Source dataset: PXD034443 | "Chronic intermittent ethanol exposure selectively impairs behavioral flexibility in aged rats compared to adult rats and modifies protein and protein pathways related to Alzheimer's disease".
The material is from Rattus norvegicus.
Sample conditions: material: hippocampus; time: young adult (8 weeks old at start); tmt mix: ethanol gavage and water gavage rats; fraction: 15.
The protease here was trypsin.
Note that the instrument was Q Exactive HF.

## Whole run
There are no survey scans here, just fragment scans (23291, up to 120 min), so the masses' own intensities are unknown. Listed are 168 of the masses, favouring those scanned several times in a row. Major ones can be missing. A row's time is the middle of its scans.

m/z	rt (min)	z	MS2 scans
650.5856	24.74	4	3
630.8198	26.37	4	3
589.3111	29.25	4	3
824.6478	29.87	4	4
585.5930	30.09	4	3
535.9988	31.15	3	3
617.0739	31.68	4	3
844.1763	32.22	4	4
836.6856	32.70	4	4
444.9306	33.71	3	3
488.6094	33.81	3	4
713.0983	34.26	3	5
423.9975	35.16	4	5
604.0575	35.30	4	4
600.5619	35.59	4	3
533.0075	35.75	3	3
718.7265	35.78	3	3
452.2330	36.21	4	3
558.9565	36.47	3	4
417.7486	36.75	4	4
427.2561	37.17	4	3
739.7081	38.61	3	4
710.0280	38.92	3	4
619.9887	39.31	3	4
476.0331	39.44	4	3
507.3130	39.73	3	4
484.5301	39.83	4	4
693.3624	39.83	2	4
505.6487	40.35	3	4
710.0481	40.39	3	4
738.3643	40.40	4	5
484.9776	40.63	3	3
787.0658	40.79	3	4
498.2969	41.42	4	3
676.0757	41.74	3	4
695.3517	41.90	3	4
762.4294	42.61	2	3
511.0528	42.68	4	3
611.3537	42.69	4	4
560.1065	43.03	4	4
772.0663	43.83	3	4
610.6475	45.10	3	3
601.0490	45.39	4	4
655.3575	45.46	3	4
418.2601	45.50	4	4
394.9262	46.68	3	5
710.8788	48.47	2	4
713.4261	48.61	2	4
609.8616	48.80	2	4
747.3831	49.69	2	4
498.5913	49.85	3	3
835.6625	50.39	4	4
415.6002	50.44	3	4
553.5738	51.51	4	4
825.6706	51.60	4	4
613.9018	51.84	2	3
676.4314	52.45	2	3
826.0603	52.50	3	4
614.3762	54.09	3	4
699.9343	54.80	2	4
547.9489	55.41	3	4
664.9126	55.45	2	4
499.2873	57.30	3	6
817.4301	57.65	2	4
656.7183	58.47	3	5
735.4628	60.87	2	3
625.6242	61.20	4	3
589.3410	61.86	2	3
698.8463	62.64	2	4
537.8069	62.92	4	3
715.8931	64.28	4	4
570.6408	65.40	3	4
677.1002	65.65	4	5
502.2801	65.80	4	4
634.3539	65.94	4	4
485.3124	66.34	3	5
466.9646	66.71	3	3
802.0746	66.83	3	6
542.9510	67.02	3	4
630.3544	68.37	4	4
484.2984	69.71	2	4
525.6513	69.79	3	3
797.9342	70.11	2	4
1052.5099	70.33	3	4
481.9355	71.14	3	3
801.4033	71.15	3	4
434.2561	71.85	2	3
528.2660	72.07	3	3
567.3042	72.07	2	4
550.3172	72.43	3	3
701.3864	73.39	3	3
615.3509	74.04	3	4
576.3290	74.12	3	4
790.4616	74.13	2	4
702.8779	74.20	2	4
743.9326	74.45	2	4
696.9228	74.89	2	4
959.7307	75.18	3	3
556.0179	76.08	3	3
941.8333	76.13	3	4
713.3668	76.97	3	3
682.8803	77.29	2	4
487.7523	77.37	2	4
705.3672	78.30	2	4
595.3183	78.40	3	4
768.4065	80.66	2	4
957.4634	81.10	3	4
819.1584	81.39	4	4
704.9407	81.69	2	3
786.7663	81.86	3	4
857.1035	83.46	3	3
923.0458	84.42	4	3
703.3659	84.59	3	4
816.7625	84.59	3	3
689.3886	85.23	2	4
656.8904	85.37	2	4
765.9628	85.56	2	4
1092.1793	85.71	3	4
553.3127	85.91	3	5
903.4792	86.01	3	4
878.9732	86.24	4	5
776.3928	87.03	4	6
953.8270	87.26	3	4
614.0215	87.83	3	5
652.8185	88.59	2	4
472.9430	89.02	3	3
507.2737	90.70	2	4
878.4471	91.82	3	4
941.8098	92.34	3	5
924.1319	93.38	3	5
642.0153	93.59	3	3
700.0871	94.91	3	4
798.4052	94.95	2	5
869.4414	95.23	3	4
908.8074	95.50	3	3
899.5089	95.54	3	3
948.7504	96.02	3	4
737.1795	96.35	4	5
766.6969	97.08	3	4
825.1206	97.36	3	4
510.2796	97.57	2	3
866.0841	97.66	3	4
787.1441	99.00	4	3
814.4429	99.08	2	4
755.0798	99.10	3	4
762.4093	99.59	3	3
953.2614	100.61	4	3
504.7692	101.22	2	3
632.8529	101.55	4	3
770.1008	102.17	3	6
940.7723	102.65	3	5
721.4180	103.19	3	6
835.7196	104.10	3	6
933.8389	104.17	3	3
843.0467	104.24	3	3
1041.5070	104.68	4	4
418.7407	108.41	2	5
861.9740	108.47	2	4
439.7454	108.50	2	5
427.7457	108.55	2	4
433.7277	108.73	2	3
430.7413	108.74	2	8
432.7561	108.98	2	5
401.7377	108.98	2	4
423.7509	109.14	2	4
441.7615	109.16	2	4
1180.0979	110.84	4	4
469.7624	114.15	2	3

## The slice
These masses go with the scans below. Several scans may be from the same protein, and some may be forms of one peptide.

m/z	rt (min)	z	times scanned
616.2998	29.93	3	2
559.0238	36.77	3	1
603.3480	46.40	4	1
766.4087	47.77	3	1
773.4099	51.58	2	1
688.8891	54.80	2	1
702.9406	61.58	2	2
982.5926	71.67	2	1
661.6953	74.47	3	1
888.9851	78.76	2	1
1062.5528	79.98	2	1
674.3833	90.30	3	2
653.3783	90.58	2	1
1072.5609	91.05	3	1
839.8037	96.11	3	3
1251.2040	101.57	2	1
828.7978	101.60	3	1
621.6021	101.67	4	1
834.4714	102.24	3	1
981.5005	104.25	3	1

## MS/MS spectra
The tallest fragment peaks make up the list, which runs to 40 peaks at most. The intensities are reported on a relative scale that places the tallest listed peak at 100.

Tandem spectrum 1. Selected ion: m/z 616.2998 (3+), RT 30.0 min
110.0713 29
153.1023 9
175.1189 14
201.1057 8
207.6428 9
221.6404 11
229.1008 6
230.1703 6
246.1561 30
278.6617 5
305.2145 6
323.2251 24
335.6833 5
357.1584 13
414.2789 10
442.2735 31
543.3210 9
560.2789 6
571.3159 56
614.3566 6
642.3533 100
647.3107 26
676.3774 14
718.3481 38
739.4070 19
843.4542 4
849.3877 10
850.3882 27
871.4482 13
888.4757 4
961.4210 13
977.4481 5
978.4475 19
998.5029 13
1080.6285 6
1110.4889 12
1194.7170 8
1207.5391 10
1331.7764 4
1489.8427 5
Peak annotations: 175.12: y1, 246.16: y2, 560.28: y5, 647.31: y6, 718.35: y7, 849.39: y8, 977.45: y9, 442.27: b1, 221.64: b1++, 571.32: b2, 642.35: b3, 739.41: b4, 998.50: b6, 414.28: a1, 543.32: a2, 614.36: a3, 201.11: int. PM-CO, 229.10: int. PM, 357.16: int. PMQ, 110.07: Imm-H, 305.21: tag ion
Best hit: (+304.21)-HEAPMQMASAQDAR
Probability: 99%
Other candidates: nothing close

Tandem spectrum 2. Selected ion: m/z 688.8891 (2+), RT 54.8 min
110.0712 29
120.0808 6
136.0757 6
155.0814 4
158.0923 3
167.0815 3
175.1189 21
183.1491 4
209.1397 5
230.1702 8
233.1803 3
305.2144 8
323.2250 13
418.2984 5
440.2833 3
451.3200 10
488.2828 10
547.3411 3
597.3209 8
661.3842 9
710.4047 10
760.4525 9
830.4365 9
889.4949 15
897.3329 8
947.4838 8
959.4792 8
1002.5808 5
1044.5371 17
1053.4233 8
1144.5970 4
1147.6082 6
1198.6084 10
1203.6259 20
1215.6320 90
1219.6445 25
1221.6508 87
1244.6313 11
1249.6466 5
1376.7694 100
Peak annotations: 175.12: y1, 488.28: y4, 830.44: y7, 959.48: y8, 418.30: b1, 547.34: b2, 661.38: b3, 760.45: b4, 889.49: b5, 1002.58: b6, 158.09: y1-NH3, 1376.77: prec, 305.21: tag ion
Best hit: (+304.21)-LENVELAER
Probability: 99%
Other candidates: nothing close

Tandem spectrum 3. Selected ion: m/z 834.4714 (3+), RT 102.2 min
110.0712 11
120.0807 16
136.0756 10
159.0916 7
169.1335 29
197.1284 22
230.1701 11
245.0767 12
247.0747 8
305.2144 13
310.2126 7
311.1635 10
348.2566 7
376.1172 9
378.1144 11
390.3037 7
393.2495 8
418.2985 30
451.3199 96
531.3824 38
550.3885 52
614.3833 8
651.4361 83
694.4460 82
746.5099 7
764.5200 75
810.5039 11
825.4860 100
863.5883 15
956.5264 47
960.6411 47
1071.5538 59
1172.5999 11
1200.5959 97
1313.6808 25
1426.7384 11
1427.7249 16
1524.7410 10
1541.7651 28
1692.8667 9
Peak annotations: 451.32: y1, 550.39: y2, 651.44: y3, 764.52: y4, 863.59: y5, 960.64: y6, 418.30: b1, 531.38: b2, 694.45: b3, 825.49: b4, 956.53: b5, 1071.55: b6, 1200.60: b7, 1313.68: b8, 1427.72: b9, 1541.77: b10, 746.51: y4-H2O, 1524.74: b10-NH3, 390.30: a1, 1172.60: a7, 169.13: int. PV-CO, 197.13: int. PV, 245.08: int. DE, 247.07: int. MD, 310.21: int. PVL, 376.12: int. MDE, 378.11: int. MMD, 136.08: Imm-Y, 305.21: tag ion
Best hit: (+304.21)-ILYMMDEINNPVLTVK(+304.21)
Probability: 99%
Other candidates: nothing close

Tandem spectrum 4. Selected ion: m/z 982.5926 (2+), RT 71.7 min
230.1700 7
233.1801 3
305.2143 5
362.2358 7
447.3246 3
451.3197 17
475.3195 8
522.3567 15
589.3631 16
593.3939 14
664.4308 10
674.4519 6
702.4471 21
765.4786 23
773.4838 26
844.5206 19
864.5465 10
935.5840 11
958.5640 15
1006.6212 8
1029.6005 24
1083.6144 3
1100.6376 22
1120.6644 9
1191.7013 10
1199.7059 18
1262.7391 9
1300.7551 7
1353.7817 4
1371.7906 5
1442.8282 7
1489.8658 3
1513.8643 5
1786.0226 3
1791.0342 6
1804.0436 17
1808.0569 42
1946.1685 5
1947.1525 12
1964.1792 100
Peak annotations: 451.32: y1, 522.36: y2, 593.39: y3, 664.43: y4, 765.48: y5, 864.55: y6, 935.58: y7, 1006.62: y8, 1120.66: y9, 1191.70: y10, 1262.74: y11, 1489.87: y13, 362.24: b1, 475.32: b2, 589.36: b3, 702.45: b4, 773.48: b5, 844.52: b6, 958.56: b7, 1029.60: b8, 1100.64: b9, 1199.71: b10, 1300.76: b11, 1371.79: b12, 1442.83: b13, 1513.86: b14, 1083.61: b9-NH3, 1353.78: b12-H2O, 447.32: a2, 674.45: a4, 1964.18: prec, 305.21: tag ion
Best hit: (+304.21)-GLNLAANAAVTAAAK(+304.21)
Probability: 99%
Other candidates: nothing close

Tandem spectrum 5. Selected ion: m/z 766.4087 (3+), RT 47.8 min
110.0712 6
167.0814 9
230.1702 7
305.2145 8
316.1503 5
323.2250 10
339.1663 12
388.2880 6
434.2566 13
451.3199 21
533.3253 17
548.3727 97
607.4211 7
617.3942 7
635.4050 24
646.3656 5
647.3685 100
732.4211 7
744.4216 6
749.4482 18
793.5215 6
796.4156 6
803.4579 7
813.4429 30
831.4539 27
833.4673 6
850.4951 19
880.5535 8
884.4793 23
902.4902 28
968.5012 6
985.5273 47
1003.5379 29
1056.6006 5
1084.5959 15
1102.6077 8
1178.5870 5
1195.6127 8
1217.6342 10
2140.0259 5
Peak annotations: 451.32: y1, 548.37: y2, 635.41: y3, 749.45: y4, 850.50: y5, 1195.61: y8, 434.26: b1, 533.33: b2, 647.37: b3, 744.42: b4, 831.45: b5, 902.49: b6, 1003.54: b7, 1102.61: b8, 1217.63: b9, 617.39: y3-H2O, 732.42: y4-NH3, 833.47: y5-NH3, 1178.59: y8-NH3, 813.44: b5-H2O, 884.48: b6-H2O, 985.53: b7-H2O, 1084.60: b8-H2O, 803.46: a5, 316.15: int. TVD, 305.21: tag ion
Best hit: (+304.21)-EVNPSATVDTETNSPK(+304.21)
Probability: 99%
Other candidates: nothing close

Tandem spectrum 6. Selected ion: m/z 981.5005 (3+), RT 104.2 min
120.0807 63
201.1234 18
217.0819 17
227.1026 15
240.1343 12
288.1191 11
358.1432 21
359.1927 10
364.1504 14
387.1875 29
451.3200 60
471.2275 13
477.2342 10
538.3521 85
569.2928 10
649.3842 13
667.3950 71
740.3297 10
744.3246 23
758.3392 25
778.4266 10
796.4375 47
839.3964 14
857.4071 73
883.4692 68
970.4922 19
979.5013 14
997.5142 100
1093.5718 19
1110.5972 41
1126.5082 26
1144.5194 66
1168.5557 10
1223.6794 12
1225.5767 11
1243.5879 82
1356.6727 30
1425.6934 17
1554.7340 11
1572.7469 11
Peak annotations: 451.32: y1, 538.35: y2, 667.40: y3, 796.44: y4, 883.47: y5, 997.51: y6, 1110.60: y7, 1223.68: y8, 201.12: b2, 387.19: b4, 744.32: b7, 857.41: b8, 1144.52: b11, 1243.59: b12, 1356.67: b13, 1572.75: b15, 649.38: y3-H2O, 778.43: y4-H2O, 979.50: y6-H2O, 1093.57: y7-NH3, 240.13: b3-H2O, 839.40: b8-H2O, 1126.51: b11-H2O, 1225.58: b12-H2O, 1425.69: b14-H2O, 1554.73: b15-H2O, 359.19: a4, 217.08: int. SE, 227.10: int. EP, 288.12: int. TGE, 358.14: int. PEM, 364.15: int. SEF, 471.23: int. PEMI, 477.23: int. ISEF, 120.08: Imm-F
Best hit: VTGEPEMIGTEVISEFLINSEESK(+304.21)
Probability: 99%
Other candidates: nothing close

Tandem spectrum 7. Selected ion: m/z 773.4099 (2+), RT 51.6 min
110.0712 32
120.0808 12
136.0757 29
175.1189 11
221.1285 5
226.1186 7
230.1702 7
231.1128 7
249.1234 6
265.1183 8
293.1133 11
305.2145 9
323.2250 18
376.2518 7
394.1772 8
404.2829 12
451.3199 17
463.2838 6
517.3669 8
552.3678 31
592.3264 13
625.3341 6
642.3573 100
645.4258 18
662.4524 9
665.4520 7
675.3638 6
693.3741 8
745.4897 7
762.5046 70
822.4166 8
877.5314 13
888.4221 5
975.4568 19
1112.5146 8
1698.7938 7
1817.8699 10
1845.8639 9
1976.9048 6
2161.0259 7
Peak annotations: 451.32: y1, 552.37: y2, 665.45: y3, 762.50: y4, 877.53: y5, 249.12: b2, 231.11: b2-H2O, 394.18: b3-H2O, 221.13: a2, 120.08: Imm-F, 136.08: Imm-Y, 305.21: tag ion
Best hit: FTYEQDPITK(+304.21)
Probability: 99%
Other candidates: nothing close

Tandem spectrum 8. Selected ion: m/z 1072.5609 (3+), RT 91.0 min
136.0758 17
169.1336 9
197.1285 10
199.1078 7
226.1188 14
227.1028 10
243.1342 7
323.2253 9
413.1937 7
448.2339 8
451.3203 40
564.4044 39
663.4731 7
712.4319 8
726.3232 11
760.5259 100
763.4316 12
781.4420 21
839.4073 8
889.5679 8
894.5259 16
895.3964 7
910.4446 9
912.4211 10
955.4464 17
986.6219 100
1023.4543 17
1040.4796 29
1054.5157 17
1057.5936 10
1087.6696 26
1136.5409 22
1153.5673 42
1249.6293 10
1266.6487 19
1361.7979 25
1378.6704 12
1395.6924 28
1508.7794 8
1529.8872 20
Peak annotations: 451.32: y1, 564.40: y2, 663.47: y3, 760.53: y4, 889.57: y5, 986.62: y6, 1087.67: y7, 413.19: b3, 912.42: b7, 1040.48: b8, 1153.57: b9, 1266.65: b10, 1395.69: b11, 1508.78: b12, 895.40: b7-NH3, 1023.45: b8-NH3, 1136.54: b9-NH3, 1249.63: b10-NH3, 1378.67: b11-NH3, 169.13: int. PV-CO, 197.13: int. PV, 199.11: int. TP, 227.10: int. PE, 243.13: int. LE
Best hit: QHFIQEEQILEIDC(+57.02)TMLTPEPVLK(+304.21)
Probability: 99%
Other candidates: nothing close

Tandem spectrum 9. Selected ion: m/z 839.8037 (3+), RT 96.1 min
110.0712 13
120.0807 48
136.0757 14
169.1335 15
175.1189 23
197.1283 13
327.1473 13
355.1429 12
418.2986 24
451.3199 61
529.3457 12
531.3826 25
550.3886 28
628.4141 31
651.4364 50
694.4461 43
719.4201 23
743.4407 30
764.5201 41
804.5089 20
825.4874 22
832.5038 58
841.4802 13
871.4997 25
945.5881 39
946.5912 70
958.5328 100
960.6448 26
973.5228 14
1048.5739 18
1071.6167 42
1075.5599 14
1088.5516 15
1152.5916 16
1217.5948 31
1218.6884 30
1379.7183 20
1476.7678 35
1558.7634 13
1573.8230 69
Against scan 3, the neutral mass is about 16.00 Da heavier. The peaks in common include scan 3's b2, b3, b4, y1, y2, y3, y4 and y6.
Peak annotations: 451.32: y1, 550.39: y2, 651.44: y3, 764.52: y4, 960.64: y6, 418.30: b1, 531.38: b2, 694.45: b3, 825.49: b4, 1152.59: b7-CH4SO, 1379.72: b9-CH4SO, 136.08: Imm-Y
Best hit: (+304.21)-ILYMM(+15.99)DEINNPVLTVK(+304.21)
Probability: 70%
Other candidates: (+304.21)-ILYM(+15.99)MDEINNPVLTVK(+304.21) [30%]

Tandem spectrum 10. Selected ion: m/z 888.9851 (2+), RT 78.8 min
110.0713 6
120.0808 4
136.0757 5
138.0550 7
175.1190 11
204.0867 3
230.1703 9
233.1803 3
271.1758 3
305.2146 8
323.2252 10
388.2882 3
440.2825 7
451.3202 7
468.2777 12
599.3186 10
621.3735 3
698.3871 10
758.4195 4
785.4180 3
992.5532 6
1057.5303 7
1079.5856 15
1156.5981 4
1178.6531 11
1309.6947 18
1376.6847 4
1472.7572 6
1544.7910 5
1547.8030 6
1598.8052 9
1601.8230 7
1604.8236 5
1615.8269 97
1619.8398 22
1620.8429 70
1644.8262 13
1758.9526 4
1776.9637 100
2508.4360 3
Peak annotations: 175.12: y1, 621.37: y5, 992.55: y9, 1079.59: y10, 1178.65: y11, 1309.69: y12, 468.28: b1, 599.32: b2, 698.39: b3, 785.42: b4, 1057.53: b7, 1156.60: b8, 1376.68: b10, 271.18: y2-NH3, 440.28: a1, 1776.96: prec, 136.08: Imm-Y, 305.21: tag ion
Best hit: (+304.21)-YMVSGTNVYGILR
Probability: 99%
Other candidates: nothing close

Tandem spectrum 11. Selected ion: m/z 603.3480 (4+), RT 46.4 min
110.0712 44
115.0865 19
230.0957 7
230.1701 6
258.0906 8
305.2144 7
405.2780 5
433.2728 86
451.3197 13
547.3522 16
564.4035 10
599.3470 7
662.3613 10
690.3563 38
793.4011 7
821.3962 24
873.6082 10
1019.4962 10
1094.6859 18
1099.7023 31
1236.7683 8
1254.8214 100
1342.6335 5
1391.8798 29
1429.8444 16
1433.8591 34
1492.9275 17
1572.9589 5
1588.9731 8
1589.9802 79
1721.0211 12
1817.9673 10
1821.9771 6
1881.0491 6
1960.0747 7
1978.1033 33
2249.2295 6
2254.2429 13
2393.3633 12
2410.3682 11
Peak annotations: 451.32: y1, 564.40: y2, 873.61: y5, 1254.82: y8, 1391.88: y9, 1492.93: y10, 1589.98: y11, 1721.02: y12, 1881.05: y13, 1978.10: y14, 433.27: b1, 690.36: b3, 821.40: b4, 1019.50: b6, 1572.96: y11-NH3, 405.28: a1, 662.36: a3, 793.40: a4, 2410.37: prec, 230.10: int. PC(+57.02)-CO, 258.09: int. PC(+57.02), 110.07: Imm-H, 305.21: tag ion
Best hit: (+304.21)-QPC(+57.02)MPTHPQRPLVLK(+304.21)
Probability: 99%
Other candidates: nothing close

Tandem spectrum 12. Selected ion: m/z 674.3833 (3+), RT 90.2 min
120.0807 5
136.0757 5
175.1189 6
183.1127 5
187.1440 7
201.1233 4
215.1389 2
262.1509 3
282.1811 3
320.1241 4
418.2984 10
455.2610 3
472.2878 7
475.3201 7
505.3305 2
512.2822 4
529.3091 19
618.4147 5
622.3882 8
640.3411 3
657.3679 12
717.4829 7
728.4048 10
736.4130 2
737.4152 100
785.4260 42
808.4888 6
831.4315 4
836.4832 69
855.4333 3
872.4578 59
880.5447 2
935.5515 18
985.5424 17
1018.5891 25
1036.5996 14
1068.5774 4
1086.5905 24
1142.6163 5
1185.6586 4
Peak annotations: 175.12: y1, 262.15: y2, 472.29: y4, 529.31: y5, 657.37: y6, 728.40: y7, 785.43: y8, 872.46: y9, 985.54: y10, 1086.59: y11, 1185.66: y12, 418.30: b1, 475.32: b2, 622.39: b3, 737.42: b4, 836.48: b5, 935.55: b6, 1036.60: b7, 455.26: y4-NH3, 512.28: y5-NH3, 640.34: y6-NH3, 855.43: y9-NH3, 1068.58: y11-H2O, 1018.59: b7-H2O, 808.49: a5, 183.11: int. VT-H2O, 187.14: int. TL-CO, 201.12: int. VT, 215.14: int. TL, 320.12: int. GFD, 120.08: Imm-F
Best hit: (+304.21)-IGFDVVTLSGAQGPLSR
Probability: 99%
Other candidates: nothing close

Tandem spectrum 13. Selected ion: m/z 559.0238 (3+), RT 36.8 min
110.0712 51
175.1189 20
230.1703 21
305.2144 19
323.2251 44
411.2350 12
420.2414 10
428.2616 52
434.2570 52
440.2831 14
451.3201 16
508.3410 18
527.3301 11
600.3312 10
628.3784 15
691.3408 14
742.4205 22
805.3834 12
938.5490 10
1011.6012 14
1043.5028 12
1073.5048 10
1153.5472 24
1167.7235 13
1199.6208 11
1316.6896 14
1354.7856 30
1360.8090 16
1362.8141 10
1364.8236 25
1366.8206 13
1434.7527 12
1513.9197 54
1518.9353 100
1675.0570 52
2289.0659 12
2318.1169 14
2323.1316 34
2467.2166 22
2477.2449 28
Peak annotations: 451.32: y1, 508.34: y2, 938.55: y6, 1167.72: b5, 1675.06: prec, 305.21: tag ion
Best hit: (+304.21)-K(+304.21)LTTDGK(+304.21)
Probability: 90%
Other candidates: nothing close
Probably co-isolated: (+304.21)-EPC(+57.02)GGQNTVPGVR (3+), giving 175.12: y1, 428.26: y4, 527.33: y5, 628.38: y6, 691.34: b3, 742.42: y7, 805.38: b5

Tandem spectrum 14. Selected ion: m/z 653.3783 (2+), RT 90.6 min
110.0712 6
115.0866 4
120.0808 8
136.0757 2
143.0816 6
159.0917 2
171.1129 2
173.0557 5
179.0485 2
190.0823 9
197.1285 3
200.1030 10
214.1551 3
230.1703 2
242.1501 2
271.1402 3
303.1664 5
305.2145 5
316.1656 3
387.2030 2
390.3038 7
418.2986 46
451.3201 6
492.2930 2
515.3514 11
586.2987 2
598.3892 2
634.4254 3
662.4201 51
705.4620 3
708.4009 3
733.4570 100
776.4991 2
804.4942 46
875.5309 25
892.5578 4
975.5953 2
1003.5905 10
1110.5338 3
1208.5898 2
Peak annotations: 190.08: y2, 303.17: y3, 418.30: b1, 515.35: b2, 662.42: b3, 733.46: b4, 804.49: b5, 875.53: b6, 1003.59: b7, 173.06: y2-NH3, 390.30: a1, 634.43: a3, 705.46: a4, 776.50: a5, 975.60: a7, 115.09: int. AA-CO, 143.08: int. AA, 171.11: int. IG, 200.10: int. AQ, 214.16: int. QI-CO, 242.15: int. QI, 271.14: int. AAQ, 316.17: int. PFA, 387.20: int. PFAA, 586.30: int. PFAAAQ, 120.08: Imm-F, 305.21: tag ion
Best hit: (+304.21)-LPFAAAQIGN
Probability: 99%
Other candidates: nothing close

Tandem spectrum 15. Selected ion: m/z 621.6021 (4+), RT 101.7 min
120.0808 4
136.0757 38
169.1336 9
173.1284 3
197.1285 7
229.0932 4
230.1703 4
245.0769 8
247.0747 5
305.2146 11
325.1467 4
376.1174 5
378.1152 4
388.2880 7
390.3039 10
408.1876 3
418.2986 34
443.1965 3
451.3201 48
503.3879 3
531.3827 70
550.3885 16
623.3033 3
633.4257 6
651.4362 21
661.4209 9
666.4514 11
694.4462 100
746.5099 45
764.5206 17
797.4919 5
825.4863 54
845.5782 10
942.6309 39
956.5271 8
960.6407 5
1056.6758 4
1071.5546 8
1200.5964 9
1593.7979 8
Peak annotations: 451.32: y1, 550.39: y2, 633.43: y3, 746.51: y4, 845.58: y5, 942.63: y6, 1056.68: y7, 418.30: b1, 531.38: b2, 694.45: b3, 825.49: b4, 956.53: b5, 1071.55: b6, 1200.60: b7, 390.30: a1, 503.39: a2, 666.45: a3, 797.49: a4, 169.13: int. PV-CO, 197.13: int. PV, 229.09: int. NN, 245.08: int. DE, 247.07: int. MD, 376.12: int. MDE, 378.12: int. MMD, 136.08: Imm-Y, 305.21: tag ion
Best hit: (+304.21)-ILYMMDEINNPVLT(-18.01)VK(+304.21)
Probability: 50%
Other candidates: none of these [50%]

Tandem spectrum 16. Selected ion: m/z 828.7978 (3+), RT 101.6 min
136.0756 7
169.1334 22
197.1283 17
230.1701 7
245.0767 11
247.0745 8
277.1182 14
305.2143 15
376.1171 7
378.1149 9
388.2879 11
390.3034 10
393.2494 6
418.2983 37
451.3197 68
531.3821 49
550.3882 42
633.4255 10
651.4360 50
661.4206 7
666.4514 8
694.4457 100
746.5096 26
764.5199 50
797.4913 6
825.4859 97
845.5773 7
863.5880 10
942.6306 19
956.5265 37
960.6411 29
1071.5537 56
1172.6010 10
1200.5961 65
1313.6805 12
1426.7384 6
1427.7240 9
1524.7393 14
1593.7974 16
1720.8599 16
Compared with scan 3, this peptide measures about 17.02 Da lighter. The peaks in common include scan 3's b8, b9, y1, y2, y3, y4, y5 and y6. Moved by the same mass: scan 3's b10 to 1524.74.
Peak annotations: 451.32: y1, 550.39: y2, 651.44: y3, 764.52: y4, 863.59: y5, 960.64: y6, 418.30: b1, 531.38: b2, 694.45: b3, 825.49: b4, 956.53: b5, 1071.55: b6, 1200.60: b7, 1313.68: b8, 1427.72: b9, 1524.74: b10, 1720.86: b12, 633.43: y3-H2O, 746.51: y4-H2O, 845.58: y5-H2O, 942.63: y6-H2O, 390.30: a1, 666.45: a3, 797.49: a4, 1172.60: a7, 169.13: int. PV-CO, 197.13: int. PV, 245.08: int. DE, 247.07: int. MD, 376.12: int. MDE, 378.11: int. MMD, 136.08: Imm-Y, 305.21: tag ion
Best hit: (+304.21)-ILYMMDEINN(-17.03)PVLTVK(+304.21)
Probability: 75%
Other candidates: (+304.21)-ILYMMDEIN(-17.03)NPVLTVK(+304.21) [15%]

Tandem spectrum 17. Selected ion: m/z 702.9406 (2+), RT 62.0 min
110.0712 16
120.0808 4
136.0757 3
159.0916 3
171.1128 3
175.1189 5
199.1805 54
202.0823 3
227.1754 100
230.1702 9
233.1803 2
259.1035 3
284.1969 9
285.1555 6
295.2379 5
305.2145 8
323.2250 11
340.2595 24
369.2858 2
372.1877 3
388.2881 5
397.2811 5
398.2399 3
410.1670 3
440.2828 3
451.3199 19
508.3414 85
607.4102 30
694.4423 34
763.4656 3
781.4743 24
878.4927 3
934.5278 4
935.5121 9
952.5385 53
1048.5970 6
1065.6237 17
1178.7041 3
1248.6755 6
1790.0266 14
Peak annotations: 451.32: y1, 508.34: y2, 607.41: y3, 694.44: y4, 781.47: y5, 952.54: y7, 1065.62: y8, 1178.70: y9, 227.18: b2, 340.26: b3, 763.47: y5-H2O, 878.49: y6-NH3, 934.53: y7-H2O, 935.51: y7-NH3, 1048.60: y8-NH3, 199.18: a2, 171.11: int. IG, 202.08: int. NS, 259.10: int. GNS, 284.20: int. IIG, 285.16: int. IGN, 372.19: int. IGNS, 397.28: int. LIIG, 398.24: int. IIGN, 305.21: tag ion
Best hit: ILIIGNSSVGK(+304.21)
Probability: 40%
Other candidates: LLIIGNSSVGK(+304.21) [40%]; LLLIGNSSVGK(+304.21) [20%]

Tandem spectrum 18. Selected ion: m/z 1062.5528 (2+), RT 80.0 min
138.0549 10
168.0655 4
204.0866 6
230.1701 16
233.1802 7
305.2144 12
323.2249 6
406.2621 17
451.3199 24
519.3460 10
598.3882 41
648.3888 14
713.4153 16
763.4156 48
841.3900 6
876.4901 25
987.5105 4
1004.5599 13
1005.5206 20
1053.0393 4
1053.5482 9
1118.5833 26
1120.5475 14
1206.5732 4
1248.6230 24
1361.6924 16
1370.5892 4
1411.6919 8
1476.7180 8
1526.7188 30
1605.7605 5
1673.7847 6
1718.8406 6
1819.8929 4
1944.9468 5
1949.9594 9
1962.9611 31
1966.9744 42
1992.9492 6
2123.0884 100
Peak annotations: 451.32: y1, 598.39: y2, 713.42: y3, 1005.52: y5, 1120.55: y6, 1361.69: y8, 1476.72: y9, 1605.76: y10, 1718.84: y11, 406.26: b1, 519.35: b2, 648.39: b3, 763.42: b4, 1004.56: b6, 1248.62: b8, 1411.69: b9, 1526.72: b10, 1673.78: b11, 987.51: y5-H2O, 1053.55: prec-H2O++, 305.21: tag ion
Best hit: (+304.21)-TLEDLQDEYDFK(+304.21)
Probability: 99%
Other candidates: nothing close

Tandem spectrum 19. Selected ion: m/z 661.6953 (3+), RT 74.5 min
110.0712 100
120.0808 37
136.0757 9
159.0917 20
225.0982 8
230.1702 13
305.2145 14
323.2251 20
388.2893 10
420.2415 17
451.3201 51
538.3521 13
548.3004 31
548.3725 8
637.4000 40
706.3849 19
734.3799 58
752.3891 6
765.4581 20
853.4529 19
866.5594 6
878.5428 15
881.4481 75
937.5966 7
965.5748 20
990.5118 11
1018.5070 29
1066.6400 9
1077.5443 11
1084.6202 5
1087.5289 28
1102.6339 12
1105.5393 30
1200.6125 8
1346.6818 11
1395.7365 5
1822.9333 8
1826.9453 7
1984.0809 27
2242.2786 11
Peak annotations: 451.32: y1, 637.40: y2, 765.46: y3, 878.54: y4, 965.57: y5, 1102.63: y6, 420.24: b1, 548.30: b2, 734.38: b3, 881.45: b4, 1018.51: b5, 1105.54: b6, 1346.68: b8, 1084.62: y6-H2O, 1087.53: b6-H2O, 1200.61: b7-H2O, 706.38: a3, 853.45: a4, 990.51: a5, 1077.54: a6, 225.10: int. HS, 110.07: Imm-H, 120.08: Imm-F, 159.09: Imm-W, 305.21: tag ion
Best hit: (+304.21)-DQWFHSLQWK(+304.21)
Probability: 99%
Other candidates: nothing close

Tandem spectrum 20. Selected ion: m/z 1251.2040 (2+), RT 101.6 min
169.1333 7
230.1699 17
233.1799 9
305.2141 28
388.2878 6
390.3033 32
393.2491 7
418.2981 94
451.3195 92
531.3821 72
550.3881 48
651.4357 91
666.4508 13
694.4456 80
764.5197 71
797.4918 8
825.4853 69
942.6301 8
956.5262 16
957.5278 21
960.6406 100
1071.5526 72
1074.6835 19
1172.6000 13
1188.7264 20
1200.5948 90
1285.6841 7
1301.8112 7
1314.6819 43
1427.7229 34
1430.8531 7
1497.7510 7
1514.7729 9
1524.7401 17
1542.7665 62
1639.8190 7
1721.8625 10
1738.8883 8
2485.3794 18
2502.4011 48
Same neutral mass as scan 3, at another charge. Recurring here: scan 3's b6, b7, b9, y1, y2, y3, y4 and y6.
Peak annotations: 451.32: y1, 550.39: y2, 651.44: y3, 764.52: y4, 960.64: y6, 1074.68: y7, 1188.73: y8, 1301.81: y9, 1430.85: y10, 418.30: b1, 531.38: b2, 694.45: b3, 825.49: b4, 956.53: b5, 1071.55: b6, 1200.59: b7, 1427.72: b9, 942.63: y6-H2O, 1524.74: b10-NH3, 390.30: a1, 666.45: a3, 797.49: a4, 1172.60: a7, 305.21: tag ion
Best hit: (+304.21)-ILYMMDEINNPVLTVK(+304.21)
Probability: 99%
Other candidates: nothing close

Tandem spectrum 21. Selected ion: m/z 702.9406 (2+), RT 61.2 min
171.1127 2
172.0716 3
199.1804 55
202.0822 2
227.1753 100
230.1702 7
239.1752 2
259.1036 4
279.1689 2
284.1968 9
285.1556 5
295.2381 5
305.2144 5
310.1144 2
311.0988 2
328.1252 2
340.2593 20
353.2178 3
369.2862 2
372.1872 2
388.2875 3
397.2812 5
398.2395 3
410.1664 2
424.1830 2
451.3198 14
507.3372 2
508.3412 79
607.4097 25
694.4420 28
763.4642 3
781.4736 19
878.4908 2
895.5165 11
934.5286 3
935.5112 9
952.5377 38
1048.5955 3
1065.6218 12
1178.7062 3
Peak annotations: 451.32: y1, 508.34: y2, 607.41: y3, 694.44: y4, 781.47: y5, 895.52: y6, 952.54: y7, 1065.62: y8, 1178.71: y9, 227.18: b2, 340.26: b3, 763.46: y5-H2O, 878.49: y6-NH3, 934.53: y7-H2O, 935.51: y7-NH3, 1048.60: y8-NH3, 199.18: a2, 171.11: int. IG, 172.07: int. GN, 202.08: int. NS, 259.10: int. GNS, 284.20: int. IIG, 285.16: int. IGN, 372.19: int. IGNS, 397.28: int. LIIG, 398.24: int. IIGN, 305.21: tag ion
Best hit: ILIIGNSSVGK(+304.21)
Probability: 40%
Other candidates: LLIIGNSSVGK(+304.21) [40%]; LLLIGNSSVGK(+304.21) [20%]

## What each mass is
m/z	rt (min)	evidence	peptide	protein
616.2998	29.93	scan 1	(+304.21)-HEAPMQMASAQDAR	Rab3c
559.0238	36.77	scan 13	(+304.21)-K(+304.21)LTTDGK(+304.21)	Larp7
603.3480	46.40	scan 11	(+304.21)-QPC(+57.02)MPTHPQRPLVLK(+304.21)	Stat1
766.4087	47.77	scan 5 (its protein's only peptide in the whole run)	(+304.21)-EVNPSATVDTETNSPK(+304.21)	Nek1 (rests on one peptide)
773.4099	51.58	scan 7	FTYEQDPITK(+304.21)	Stat1
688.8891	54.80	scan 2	(+304.21)-LENVELAER	Txlna
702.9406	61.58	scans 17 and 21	ILIIGNSSVGK(+304.21) (I or L uncertain)	Rab3c (or a close relative)
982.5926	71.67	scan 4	(+304.21)-GLNLAANAAVTAAAK(+304.21)	Reep2
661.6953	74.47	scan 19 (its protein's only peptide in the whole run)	(+304.21)-DQWFHSLQWK(+304.21)	Cmip (rests on one peptide)
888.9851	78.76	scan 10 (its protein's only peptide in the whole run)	(+304.21)-YMVSGTNVYGILR	Gpaa1 (rests on one peptide)
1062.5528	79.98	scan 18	(+304.21)-TLEDLQDEYDFK(+304.21)	Stat1
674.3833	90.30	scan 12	(+304.21)-IGFDVVTLSGAQGPLSR	Ntpcr
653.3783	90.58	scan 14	(+304.21)-LPFAAAQIGN	Gars1
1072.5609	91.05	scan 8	QHFIQEEQILEIDC(+57.02)TMLTPEPVLK(+304.21)	Gars1
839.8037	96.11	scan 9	(+304.21)-ILYMM(+15.99)DEINNPVLTVK(+304.21) (site uncertain)	Mt-co2
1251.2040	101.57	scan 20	(+304.21)-ILYMMDEINNPVLTVK(+304.21)	Mt-co2
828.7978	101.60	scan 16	(+304.21)-ILYMMDEINN(-17.03)PVLTVK(+304.21) (site uncertain)	Mt-co2
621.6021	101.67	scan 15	(+304.21)-ILYMMDEINNPVLT(-18.01)VK(+304.21) (only a guess)	Mt-co2, if the peptide is right
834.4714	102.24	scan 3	(+304.21)-ILYMMDEINNPVLTVK(+304.21)	Mt-co2
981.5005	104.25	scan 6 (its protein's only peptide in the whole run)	VTGEPEMIGTEVISEFLINSEESK(+304.21)	Trappc8 (rests on one peptide)

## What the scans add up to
- Scans 1, 17 and 21: 2 peptides of Ras-related protein Rab-3C (Rab3c, P62824). These scans cover residues 3-16 and 33-43 of its 227 residues. 1 of the peptides could also come from a close relative.
- Scans 7, 11 and 18: 3 peptides of Signal transducer and activator of transcription (Stat1, F1M9D6). These scans cover residues 162-173, 287-296 and 322-336 of its 755 residues.
- Scans 8 and 14: 2 peptides of Glycine--tRNA ligase (Gars1, Q5I0G4). These scans cover residues 156-179 and 308-317 of its 728 residues.